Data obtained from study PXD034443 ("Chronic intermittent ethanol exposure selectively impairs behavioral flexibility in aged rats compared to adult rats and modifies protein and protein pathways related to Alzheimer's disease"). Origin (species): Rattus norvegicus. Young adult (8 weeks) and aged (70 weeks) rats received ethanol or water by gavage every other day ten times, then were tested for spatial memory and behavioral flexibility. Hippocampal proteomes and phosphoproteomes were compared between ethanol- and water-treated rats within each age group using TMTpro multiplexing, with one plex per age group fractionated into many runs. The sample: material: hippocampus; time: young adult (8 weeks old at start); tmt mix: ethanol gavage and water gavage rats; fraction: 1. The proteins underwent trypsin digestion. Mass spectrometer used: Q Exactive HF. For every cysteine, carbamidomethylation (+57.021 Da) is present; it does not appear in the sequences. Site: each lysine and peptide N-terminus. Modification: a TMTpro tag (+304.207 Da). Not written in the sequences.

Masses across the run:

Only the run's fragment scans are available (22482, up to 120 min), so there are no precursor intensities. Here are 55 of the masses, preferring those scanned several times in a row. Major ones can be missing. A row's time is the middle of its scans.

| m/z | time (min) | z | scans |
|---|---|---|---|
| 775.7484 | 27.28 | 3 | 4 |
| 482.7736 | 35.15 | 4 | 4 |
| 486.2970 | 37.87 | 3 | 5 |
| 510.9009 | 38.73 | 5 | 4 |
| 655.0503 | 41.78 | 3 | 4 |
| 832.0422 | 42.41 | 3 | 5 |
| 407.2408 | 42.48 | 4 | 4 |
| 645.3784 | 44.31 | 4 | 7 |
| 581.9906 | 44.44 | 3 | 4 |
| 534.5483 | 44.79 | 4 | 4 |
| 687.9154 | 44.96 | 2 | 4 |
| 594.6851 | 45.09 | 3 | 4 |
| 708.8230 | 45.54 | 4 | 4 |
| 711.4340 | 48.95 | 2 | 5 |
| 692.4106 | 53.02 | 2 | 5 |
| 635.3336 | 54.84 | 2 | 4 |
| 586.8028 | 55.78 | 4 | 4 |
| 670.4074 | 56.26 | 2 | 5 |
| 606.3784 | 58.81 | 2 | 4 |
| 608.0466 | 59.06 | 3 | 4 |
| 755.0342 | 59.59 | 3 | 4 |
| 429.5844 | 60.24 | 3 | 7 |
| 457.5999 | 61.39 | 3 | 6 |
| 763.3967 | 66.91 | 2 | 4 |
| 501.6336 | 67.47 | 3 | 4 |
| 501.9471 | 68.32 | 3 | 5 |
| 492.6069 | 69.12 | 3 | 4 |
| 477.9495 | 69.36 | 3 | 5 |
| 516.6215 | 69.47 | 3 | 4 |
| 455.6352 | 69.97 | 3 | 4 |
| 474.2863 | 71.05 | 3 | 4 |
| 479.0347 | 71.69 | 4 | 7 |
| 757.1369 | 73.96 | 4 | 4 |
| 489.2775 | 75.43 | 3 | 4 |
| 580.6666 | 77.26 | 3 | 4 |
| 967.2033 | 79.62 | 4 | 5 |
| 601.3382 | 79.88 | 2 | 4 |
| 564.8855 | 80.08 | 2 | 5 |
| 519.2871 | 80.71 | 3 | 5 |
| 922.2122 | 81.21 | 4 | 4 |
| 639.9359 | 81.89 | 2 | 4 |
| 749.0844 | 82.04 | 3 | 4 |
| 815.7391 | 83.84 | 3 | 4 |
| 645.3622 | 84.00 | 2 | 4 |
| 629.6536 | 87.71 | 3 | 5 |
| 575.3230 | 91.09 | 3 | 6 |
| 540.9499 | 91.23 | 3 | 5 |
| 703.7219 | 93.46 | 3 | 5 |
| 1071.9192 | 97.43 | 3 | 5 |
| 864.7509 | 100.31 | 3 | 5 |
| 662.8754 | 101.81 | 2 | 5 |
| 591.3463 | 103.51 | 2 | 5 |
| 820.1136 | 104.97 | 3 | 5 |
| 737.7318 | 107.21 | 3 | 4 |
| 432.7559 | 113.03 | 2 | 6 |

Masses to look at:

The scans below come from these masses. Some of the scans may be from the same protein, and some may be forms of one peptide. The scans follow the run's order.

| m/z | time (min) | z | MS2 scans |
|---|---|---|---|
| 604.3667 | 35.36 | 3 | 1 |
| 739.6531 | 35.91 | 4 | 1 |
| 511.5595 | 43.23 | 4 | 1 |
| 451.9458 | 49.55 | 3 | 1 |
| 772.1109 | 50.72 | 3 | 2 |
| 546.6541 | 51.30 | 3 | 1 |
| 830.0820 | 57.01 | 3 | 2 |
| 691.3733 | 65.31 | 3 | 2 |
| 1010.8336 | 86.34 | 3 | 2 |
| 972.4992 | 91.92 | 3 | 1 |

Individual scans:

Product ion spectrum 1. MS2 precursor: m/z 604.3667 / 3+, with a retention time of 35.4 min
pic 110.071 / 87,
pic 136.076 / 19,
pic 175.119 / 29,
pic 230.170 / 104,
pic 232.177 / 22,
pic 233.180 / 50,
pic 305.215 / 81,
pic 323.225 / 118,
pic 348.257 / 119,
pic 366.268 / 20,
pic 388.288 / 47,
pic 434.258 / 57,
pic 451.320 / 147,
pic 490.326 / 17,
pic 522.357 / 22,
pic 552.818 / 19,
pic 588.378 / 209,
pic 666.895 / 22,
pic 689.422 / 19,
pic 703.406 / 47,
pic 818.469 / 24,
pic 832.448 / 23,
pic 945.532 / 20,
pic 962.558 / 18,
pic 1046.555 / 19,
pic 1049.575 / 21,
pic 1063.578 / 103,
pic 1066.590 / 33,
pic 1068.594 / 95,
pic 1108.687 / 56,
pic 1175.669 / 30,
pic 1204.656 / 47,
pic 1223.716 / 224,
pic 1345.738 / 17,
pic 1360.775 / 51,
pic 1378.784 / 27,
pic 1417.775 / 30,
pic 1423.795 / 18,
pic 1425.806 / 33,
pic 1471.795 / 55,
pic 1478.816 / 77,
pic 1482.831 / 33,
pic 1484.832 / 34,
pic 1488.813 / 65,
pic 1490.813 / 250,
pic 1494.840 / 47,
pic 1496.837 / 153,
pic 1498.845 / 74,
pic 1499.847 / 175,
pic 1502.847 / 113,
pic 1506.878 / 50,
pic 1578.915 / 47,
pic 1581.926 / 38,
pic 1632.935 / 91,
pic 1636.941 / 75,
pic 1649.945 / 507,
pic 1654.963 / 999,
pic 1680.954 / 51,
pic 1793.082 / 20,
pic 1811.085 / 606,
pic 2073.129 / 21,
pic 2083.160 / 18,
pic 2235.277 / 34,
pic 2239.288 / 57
Hits:
1. EKLEDHK (99%)
Source protein: Signal-induced proliferation-associated 1 like 3 (Sipa1l3, A0ABK0L724)
Peak assignments: 1811.085 -> p; 1223.716 -> b5; 588.378 -> y2; 451.320 -> y1; 110.071 -> H immonium; 305.215 -> cleaved tag; 434.258 -> b1; 1108.687 -> b4; 1360.775 -> b6; 703.406 -> y3; 832.448 -> y4; 945.532 -> y5; 689.422 -> y6 2+; 490.326 -> b3 2+

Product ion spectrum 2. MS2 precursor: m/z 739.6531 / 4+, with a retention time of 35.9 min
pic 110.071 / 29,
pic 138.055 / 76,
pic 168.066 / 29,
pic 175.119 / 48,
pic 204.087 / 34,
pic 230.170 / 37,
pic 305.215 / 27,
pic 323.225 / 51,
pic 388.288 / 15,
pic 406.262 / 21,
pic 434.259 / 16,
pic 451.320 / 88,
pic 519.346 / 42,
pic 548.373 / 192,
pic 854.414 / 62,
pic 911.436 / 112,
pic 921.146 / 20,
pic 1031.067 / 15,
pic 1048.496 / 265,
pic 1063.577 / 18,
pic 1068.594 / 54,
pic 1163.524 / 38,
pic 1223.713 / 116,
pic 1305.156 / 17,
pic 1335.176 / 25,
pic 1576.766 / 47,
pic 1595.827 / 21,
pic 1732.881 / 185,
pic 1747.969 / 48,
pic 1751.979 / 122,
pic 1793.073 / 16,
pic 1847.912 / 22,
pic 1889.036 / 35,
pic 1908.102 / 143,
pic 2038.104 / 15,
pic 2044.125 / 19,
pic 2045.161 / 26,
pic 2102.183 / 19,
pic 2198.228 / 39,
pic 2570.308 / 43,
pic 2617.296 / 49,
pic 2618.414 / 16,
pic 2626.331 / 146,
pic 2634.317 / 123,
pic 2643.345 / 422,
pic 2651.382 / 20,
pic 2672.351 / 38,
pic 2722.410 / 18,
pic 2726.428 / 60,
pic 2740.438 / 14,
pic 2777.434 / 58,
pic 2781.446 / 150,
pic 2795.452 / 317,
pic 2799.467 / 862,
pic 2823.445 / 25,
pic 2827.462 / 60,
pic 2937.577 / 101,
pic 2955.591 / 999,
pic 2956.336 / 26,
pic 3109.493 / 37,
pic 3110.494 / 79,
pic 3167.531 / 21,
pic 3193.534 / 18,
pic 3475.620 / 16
Compared with scan 1, the neutral mass is about 1144.51 Da heavier. Recurring here: that scan's b1 and b5. Moved by the same mass: that scan's y1 to 1595.827 (y10 here), y2 to 1732.881 (y11 here), y3 to 1847.912 (y12 here).
Hits:
1. EKLEDHKDHGPQYQYR (99%)
Source protein: Signal-induced proliferation-associated 1 like 3 (Sipa1l3, A0ABK0L724)
Peak assignments: 2955.591 -> p; 1048.496 -> y8; 1732.881 -> y11; 1908.102 -> b8; 1223.713 -> b5; 911.436 -> y7; 854.414 -> y6; 175.119 -> y1; 1163.524 -> y9; 110.071 -> H immonium; 305.215 -> cleaved tag; 2045.161 -> b9; 1847.912 -> y12; 1595.827 -> y10; 406.262 -> a1; 2102.183 -> b10; 1793.073 -> b7; 2618.414 -> b14; 434.259 -> b1

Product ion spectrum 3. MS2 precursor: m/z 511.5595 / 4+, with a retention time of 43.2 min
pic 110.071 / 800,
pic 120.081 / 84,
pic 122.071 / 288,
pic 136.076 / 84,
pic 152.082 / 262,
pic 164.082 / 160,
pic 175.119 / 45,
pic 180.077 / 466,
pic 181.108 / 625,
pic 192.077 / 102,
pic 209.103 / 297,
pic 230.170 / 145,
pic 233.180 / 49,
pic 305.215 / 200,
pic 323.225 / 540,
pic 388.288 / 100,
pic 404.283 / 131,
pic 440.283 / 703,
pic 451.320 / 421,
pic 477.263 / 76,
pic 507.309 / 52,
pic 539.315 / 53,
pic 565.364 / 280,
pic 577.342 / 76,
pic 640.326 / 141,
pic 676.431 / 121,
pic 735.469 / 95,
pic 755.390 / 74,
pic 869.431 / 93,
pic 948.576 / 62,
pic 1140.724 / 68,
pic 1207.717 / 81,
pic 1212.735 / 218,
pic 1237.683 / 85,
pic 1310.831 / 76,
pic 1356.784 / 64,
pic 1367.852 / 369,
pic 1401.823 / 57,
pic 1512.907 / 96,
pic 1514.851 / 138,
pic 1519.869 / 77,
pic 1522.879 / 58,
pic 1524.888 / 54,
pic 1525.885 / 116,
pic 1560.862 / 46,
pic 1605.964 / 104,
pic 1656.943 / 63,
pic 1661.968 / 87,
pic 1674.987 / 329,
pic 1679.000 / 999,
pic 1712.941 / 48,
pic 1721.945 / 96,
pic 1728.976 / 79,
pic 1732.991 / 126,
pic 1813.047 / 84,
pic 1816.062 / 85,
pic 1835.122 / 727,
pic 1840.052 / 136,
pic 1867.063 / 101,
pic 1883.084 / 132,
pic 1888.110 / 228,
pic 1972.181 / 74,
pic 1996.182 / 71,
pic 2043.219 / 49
Hits: no reliable match

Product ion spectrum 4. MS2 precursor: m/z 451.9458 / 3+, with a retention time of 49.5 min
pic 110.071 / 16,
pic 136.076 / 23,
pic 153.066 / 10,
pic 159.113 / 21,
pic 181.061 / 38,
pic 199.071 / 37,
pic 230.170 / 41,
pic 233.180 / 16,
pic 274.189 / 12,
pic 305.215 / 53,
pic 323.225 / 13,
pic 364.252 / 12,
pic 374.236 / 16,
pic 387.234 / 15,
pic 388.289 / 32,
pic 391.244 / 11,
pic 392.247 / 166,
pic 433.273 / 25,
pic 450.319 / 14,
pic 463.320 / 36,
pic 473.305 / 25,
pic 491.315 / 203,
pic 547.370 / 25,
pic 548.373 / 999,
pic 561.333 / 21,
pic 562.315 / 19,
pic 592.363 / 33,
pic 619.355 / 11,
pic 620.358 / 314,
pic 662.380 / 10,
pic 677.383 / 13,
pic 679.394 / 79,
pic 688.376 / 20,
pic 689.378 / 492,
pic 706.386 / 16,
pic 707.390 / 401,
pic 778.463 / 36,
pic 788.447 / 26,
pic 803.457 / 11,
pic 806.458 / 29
Hits:
1. SVESVPK (99%)
Source protein: Alcohol dehydrogenase class-3 (Adh5, P12711)
Peak assignments: 548.373 -> y2; 689.378 -> b4-H2O; 707.390 -> b4; 620.358 -> b3; 491.315 -> b2; 392.247 -> b1; 679.394 -> a4; 305.215 -> cleaved tag; 778.463 -> a5; 463.320 -> a2; 592.363 -> a3; 806.458 -> b5; 788.447 -> b5-H2O; 473.305 -> b2-H2O; 364.252 -> a1

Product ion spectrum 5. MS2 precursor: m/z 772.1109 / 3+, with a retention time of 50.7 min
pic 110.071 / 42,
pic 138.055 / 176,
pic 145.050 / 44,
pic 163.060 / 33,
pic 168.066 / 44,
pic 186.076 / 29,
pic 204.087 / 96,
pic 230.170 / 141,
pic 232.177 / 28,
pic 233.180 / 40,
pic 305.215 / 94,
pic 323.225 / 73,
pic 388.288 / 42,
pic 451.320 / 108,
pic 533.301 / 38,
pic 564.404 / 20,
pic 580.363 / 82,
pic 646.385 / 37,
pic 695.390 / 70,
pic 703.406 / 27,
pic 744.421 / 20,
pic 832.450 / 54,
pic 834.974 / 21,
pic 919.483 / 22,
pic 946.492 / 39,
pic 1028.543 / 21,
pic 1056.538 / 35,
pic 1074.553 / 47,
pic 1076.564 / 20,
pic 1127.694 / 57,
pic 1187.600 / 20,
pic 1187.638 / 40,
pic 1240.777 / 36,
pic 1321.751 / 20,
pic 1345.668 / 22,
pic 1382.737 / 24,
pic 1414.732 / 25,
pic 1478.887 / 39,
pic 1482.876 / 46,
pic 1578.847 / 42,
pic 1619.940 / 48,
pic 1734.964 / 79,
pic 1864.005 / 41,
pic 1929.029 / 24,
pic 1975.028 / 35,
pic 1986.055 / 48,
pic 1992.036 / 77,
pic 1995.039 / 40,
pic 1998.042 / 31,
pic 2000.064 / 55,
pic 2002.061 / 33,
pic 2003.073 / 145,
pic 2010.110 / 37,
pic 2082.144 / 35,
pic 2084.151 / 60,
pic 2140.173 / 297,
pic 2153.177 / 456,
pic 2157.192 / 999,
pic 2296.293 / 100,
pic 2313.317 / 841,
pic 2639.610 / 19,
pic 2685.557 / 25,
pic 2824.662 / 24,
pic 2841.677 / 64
Hits:
1. GGNLGENQIKDEK (99%)
Source protein: Non-muscle caldesmon (Cald1, Q62736)
Peak assignments: 451.320 -> y1; 305.215 -> cleaved tag; 580.363 -> y2; 1734.964 -> b11; 695.390 -> y3; 1127.694 -> y4; 832.450 -> b6; 1619.940 -> b10; 1074.553 -> b8; 1482.876 -> y7; 1864.005 -> b12; 1187.638 -> b9; 946.492 -> b7; 533.301 -> b3; 646.385 -> b4; 1240.777 -> y5; 1056.538 -> b8-H2O; 703.406 -> b5; 834.974 -> y9 2+

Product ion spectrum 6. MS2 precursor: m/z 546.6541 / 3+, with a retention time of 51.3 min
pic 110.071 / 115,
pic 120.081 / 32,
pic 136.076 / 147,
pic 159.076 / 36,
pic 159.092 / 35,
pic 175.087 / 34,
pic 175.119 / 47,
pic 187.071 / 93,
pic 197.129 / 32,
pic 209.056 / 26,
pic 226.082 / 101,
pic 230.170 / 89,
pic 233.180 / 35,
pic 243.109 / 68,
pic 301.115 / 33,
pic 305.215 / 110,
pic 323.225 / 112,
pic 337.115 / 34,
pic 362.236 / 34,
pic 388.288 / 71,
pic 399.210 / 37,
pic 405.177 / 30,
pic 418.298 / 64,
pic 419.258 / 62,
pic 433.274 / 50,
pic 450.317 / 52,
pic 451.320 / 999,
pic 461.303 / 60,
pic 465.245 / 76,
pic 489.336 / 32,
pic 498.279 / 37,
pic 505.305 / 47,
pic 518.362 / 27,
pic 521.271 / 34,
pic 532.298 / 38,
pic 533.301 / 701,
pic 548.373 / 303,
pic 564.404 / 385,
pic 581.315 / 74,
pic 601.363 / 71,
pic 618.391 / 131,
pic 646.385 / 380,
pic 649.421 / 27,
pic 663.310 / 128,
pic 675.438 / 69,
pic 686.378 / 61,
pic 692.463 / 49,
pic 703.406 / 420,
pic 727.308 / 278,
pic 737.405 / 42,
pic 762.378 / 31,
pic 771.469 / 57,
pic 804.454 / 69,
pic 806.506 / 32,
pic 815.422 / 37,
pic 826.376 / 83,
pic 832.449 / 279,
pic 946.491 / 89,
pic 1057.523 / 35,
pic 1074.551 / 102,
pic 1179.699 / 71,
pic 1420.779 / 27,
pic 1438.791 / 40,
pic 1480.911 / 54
Against scan 5, this peptide measures about 676.37 Da lighter. Shared peaks include that scan's b3, b4, b5, b6, b7, b8 and y1. Moved by the same mass: that scan's y5 to 564.404 (y2 here), y7 to 806.506 (y4 here).
Hits:
1. GGNLGENQIK (99%)
Source protein: Non-muscle caldesmon (Cald1, Q62736)
Peak assignments: 451.320 -> y1; 533.301 -> b3; 703.406 -> b5; 564.404 -> y2; 646.385 -> b4; 832.449 -> b6; 618.391 -> a4; 305.215 -> cleaved tag; 1074.551 -> b8; 187.071 -> int(GE); 946.491 -> b7; 804.454 -> a6; 675.438 -> y3-NH3; 243.109 -> int(NQ); 419.258 -> b2; 686.378 -> b5-NH3; 692.463 -> y3; 505.305 -> a3; 815.422 -> b6-NH3; 159.076 -> int(GE-CO); 1057.523 -> b8-NH3; 362.236 -> b1; 301.115 -> int(GEN); 806.506 -> y4

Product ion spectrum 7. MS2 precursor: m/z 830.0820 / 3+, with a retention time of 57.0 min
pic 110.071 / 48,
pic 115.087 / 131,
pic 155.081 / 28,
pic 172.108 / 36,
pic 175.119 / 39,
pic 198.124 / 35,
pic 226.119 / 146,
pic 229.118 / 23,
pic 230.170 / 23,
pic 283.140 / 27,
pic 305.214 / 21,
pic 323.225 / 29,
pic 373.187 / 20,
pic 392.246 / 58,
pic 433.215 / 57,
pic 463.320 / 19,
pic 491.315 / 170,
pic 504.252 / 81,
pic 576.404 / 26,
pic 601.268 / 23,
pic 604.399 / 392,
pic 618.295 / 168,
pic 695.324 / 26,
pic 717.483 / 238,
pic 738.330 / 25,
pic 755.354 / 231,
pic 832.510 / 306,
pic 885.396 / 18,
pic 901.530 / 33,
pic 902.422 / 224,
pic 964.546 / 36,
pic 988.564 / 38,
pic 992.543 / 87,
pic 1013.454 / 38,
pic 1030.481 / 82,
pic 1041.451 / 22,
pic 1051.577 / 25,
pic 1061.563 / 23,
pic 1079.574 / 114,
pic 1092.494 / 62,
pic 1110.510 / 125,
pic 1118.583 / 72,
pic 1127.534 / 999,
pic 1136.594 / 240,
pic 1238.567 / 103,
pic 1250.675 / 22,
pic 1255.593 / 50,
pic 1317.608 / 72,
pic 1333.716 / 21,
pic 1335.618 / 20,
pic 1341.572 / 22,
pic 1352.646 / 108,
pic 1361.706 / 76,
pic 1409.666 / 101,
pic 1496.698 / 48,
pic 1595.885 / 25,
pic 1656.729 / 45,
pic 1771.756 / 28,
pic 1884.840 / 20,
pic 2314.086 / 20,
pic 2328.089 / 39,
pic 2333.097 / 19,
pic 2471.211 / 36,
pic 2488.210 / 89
Hits:
1. SVIIDCSGPQPQFHNAGSNR (99%)
Source protein: Similar to human chromosome 17 open reading frame 75 (C10h17orf75, D3ZEJ9)
Peak assignments: 1127.534 -> y10; 604.399 -> b3; 832.510 -> b5; 1136.594 -> b8; 717.483 -> b4; 755.354 -> y7; 902.422 -> y8; 491.315 -> b2; 618.295 -> y6; 226.119 -> int(PQ); 1110.510 -> y10-NH3; 1079.574 -> b7; 1352.646 -> y12; 1238.567 -> y11-NH3; 1409.666 -> y13; 992.543 -> b6; 1030.481 -> y9; 504.252 -> y5; 1361.706 -> b10; 1118.583 -> b8-H2O; 392.246 -> b1; 433.215 -> y4; 1255.593 -> y11; 110.071 -> H immonium; 1496.698 -> y14; 1656.729 -> y15; 175.119 -> y1; 1013.454 -> y9-NH3; 964.546 -> a6; 198.124 -> int(PQ-CO); 1771.756 -> y16; 155.081 -> int(GP); 283.140 -> int(GPQ); 576.404 -> a3; 695.324 -> int(PQFHNA); 738.330 -> y7-NH3; 1051.577 -> a7; 1061.563 -> b7-H2O; 601.268 -> y6-NH3; 229.118 -> int(ID); 305.214 -> cleaved tag; 1333.716 -> a10; 1884.840 -> y17; 1335.618 -> y12-NH3; 373.187 -> int(PQF); 463.320 -> a2; 885.396 -> y8-NH3

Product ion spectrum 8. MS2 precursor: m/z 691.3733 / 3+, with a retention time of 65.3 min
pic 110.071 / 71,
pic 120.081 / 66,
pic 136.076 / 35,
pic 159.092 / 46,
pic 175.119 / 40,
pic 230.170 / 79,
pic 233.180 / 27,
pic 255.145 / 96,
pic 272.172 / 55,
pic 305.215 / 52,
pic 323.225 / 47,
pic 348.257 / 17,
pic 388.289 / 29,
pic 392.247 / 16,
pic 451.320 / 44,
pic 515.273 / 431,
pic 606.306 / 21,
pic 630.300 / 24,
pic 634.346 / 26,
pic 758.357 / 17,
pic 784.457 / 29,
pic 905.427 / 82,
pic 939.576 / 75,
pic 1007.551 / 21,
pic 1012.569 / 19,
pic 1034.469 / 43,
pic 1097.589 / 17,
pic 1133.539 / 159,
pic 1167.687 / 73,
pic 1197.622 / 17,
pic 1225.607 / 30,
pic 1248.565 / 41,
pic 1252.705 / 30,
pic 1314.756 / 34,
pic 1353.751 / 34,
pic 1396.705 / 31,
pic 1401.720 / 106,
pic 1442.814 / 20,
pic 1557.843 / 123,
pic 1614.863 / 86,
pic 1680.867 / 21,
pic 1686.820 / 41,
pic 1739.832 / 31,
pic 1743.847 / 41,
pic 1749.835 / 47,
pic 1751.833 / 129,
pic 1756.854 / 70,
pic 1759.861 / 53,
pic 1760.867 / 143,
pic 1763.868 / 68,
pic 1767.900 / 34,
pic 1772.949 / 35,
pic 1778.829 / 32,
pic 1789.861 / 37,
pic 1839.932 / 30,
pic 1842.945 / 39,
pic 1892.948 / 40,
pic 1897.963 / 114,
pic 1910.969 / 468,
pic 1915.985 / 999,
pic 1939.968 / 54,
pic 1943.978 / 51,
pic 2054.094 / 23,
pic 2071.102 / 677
Hits:
1. SKDVEFQDGWPR (99%)
Source protein: Signal-induced proliferation-associated 1 like 3 (Sipa1l3, A0ABK0L724)
Peak assignments: 515.273 -> y4; 1133.539 -> y9; 1557.843 -> b8; 255.145 -> y2-NH3; 1614.863 -> b9; 905.427 -> y7; 939.576 -> b3; 1167.687 -> b5; 120.081 -> F immonium; 272.172 -> y2; 305.215 -> cleaved tag; 159.092 -> W immonium; 1034.469 -> y8; 1248.565 -> y10; 175.119 -> y1; 1314.756 -> b6; 630.300 -> y5; 1680.867 -> y11; 1442.814 -> b7; 758.357 -> y6; 392.247 -> b1

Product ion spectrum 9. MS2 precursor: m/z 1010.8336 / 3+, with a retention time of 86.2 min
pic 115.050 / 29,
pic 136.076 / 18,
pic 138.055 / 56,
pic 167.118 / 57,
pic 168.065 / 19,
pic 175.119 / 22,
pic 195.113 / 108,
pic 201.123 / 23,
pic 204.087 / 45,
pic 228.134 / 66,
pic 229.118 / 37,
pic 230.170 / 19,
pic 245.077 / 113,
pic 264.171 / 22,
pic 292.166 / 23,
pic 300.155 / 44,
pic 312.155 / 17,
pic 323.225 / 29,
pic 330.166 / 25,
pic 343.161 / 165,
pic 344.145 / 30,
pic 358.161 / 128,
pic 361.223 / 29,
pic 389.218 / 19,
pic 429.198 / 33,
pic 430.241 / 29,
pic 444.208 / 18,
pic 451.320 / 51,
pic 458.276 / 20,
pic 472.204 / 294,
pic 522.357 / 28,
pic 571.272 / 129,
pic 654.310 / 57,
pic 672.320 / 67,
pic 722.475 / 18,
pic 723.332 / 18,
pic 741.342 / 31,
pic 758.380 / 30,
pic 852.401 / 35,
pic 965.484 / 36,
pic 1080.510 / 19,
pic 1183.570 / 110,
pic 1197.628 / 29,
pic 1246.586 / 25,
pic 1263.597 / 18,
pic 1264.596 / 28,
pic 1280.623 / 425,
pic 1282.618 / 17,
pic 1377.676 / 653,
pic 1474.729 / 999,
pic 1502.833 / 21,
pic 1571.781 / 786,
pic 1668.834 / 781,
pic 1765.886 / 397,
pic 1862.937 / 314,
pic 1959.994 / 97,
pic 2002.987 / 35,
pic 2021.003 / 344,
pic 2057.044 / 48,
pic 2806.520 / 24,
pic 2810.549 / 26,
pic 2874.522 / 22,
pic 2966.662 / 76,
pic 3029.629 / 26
Hits:
1. GGSSDSGIDTTLYTSSPSCMSLAK (90%)
Source protein: Signal-induced proliferation-associated 1 like 3 (Sipa1l3, A0ABK0L724)
Peak assignments: 1377.676 -> b12-H2O; 451.320 -> y1; 965.484 -> b8; 852.401 -> b7; 1197.628 -> y8; 522.357 -> y2; 1264.596 -> b11-H2O; 1080.510 -> b9; 136.076 -> Y immonium; 722.475 -> y4; 1282.618 -> b11

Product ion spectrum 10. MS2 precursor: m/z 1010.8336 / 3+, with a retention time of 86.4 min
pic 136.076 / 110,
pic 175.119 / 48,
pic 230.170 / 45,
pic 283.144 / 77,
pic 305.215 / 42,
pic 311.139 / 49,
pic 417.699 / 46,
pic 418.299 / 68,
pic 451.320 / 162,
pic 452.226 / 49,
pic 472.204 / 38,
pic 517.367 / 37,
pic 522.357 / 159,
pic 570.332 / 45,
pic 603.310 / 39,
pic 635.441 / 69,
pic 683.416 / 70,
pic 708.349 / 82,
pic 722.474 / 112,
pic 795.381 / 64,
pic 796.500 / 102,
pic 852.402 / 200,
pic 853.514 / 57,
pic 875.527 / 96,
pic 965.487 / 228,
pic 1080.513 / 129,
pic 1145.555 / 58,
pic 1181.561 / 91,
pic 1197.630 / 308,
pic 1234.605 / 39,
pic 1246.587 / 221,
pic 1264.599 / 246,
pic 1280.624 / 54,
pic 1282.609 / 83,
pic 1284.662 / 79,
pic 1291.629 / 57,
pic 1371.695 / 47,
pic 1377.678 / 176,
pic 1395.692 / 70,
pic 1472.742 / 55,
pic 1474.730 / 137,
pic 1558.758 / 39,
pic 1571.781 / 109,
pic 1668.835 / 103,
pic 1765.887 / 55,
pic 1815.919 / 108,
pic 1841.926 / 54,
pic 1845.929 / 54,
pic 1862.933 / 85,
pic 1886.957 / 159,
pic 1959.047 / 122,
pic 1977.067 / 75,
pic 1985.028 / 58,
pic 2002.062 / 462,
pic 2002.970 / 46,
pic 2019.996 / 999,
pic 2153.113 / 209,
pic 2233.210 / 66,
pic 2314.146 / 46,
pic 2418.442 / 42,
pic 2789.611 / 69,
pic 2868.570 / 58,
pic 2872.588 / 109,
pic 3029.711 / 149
Same precursor as scan 9 and at about the same time. Recurring here: scan 9's b7, b8, b9, b11, y1, y2, y4 and y8.
Hits:
1. GGSSDSGIDTTLYTSSPSCMSLAK (99%)
Source protein: Signal-induced proliferation-associated 1 like 3 (Sipa1l3, A0ABK0L724)
Peak assignments: 1197.630 -> y8; 1264.599 -> b11-H2O; 965.487 -> b8; 852.402 -> b7; 1377.678 -> b12-H2O; 451.320 -> y1; 522.357 -> y2; 1080.513 -> b9; 722.474 -> y4; 136.076 -> Y immonium; 1181.561 -> b10; 1282.609 -> b11; 708.349 -> b5; 1284.662 -> y9; 1395.692 -> b12; 635.441 -> y3; 795.381 -> b6; 853.514 -> y5; 1472.742 -> y11; 1371.695 -> y10; 305.215 -> cleaved tag; 1558.758 -> b13

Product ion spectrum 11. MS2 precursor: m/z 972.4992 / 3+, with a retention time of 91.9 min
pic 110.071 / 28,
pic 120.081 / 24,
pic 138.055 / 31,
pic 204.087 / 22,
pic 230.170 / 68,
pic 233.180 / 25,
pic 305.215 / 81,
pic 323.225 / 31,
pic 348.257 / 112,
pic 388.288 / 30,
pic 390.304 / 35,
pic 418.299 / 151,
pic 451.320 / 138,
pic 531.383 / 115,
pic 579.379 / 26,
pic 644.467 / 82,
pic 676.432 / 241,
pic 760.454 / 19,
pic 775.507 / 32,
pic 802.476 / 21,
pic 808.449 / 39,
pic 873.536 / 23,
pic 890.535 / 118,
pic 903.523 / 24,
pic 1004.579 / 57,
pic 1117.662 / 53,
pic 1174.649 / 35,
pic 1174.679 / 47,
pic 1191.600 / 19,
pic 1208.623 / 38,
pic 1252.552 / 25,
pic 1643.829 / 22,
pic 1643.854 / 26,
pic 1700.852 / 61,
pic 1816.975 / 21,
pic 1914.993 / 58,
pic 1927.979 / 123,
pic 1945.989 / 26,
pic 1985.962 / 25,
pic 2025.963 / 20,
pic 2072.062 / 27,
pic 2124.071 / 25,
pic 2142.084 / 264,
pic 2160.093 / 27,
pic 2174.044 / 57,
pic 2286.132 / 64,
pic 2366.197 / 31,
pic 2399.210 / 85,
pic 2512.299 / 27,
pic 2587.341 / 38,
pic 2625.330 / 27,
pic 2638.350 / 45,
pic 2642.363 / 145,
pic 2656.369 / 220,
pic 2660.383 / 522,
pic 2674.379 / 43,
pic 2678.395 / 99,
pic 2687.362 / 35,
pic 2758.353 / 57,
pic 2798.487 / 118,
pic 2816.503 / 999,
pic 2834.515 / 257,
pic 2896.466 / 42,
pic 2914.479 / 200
Hits:
1. LIIMDNLGPEQDRDTGS[Phospho]PQK (95%)
Source protein: Signal-induced proliferation-associated 1 like 3 (Sipa1l3, A0ABK0L724)
Peak assignments: 2142.084 -> b17-H3PO4; 676.432 -> y3; 418.299 -> b1; 451.320 -> y1; 1927.979 -> y15-H3PO4; 890.535 -> b5; 531.383 -> b2; 644.467 -> b3; 305.215 -> cleaved tag; 1700.852 -> y13-H3PO4; 1914.993 -> b14; 1004.579 -> b6; 2174.044 -> y17-H3PO4; 1117.662 -> b7; 1174.679 -> b8; 390.304 -> a1; 1174.649 -> y8-H3PO4; 775.507 -> b4; 579.379 -> y2; 1643.854 -> b12; 903.523 -> y6-H3PO4; 1643.829 -> y12-H3PO4; 802.476 -> y5-H3PO4; 2025.963 -> y15

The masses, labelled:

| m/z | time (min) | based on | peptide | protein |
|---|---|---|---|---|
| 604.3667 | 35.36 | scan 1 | EKLEDHK | Sipa1l3 |
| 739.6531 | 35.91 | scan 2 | EKLEDHKDHGPQYQYR | Sipa1l3 |
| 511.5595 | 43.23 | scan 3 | unlabelled | - |
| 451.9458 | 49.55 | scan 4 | SVESVPK | Adh5 |
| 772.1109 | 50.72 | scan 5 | GGNLGENQIKDEK | Cald1 |
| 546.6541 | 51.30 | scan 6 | GGNLGENQIK | Cald1 |
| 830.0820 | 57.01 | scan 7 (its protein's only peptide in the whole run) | SVIIDCSGPQPQFHNAGSNR | C10h17orf75 (rests on one peptide) |
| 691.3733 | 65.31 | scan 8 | SKDVEFQDGWPR | Sipa1l3 |
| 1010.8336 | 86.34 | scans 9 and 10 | GGSSDSGIDTTLYTSSPSCMSLAK | Sipa1l3 |
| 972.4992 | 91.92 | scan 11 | LIIMDNLGPEQDRDTGS[Phospho]PQK | Sipa1l3 |

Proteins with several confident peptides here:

- Scans 1, 2, 8, 9, 10 and 11: 5 peptides of Signal-induced proliferation-associated 1 like 3 (Sipa1l3, A0ABK0L724). These scans cover residues 140-151, 527-542, 1252-1275 and 1465-1484 of its 1729 residues.
- Scans 5 and 6: 2 peptides of Non-muscle caldesmon (Cald1, Q62736). These scans cover residues 193-205 of its 531 residues.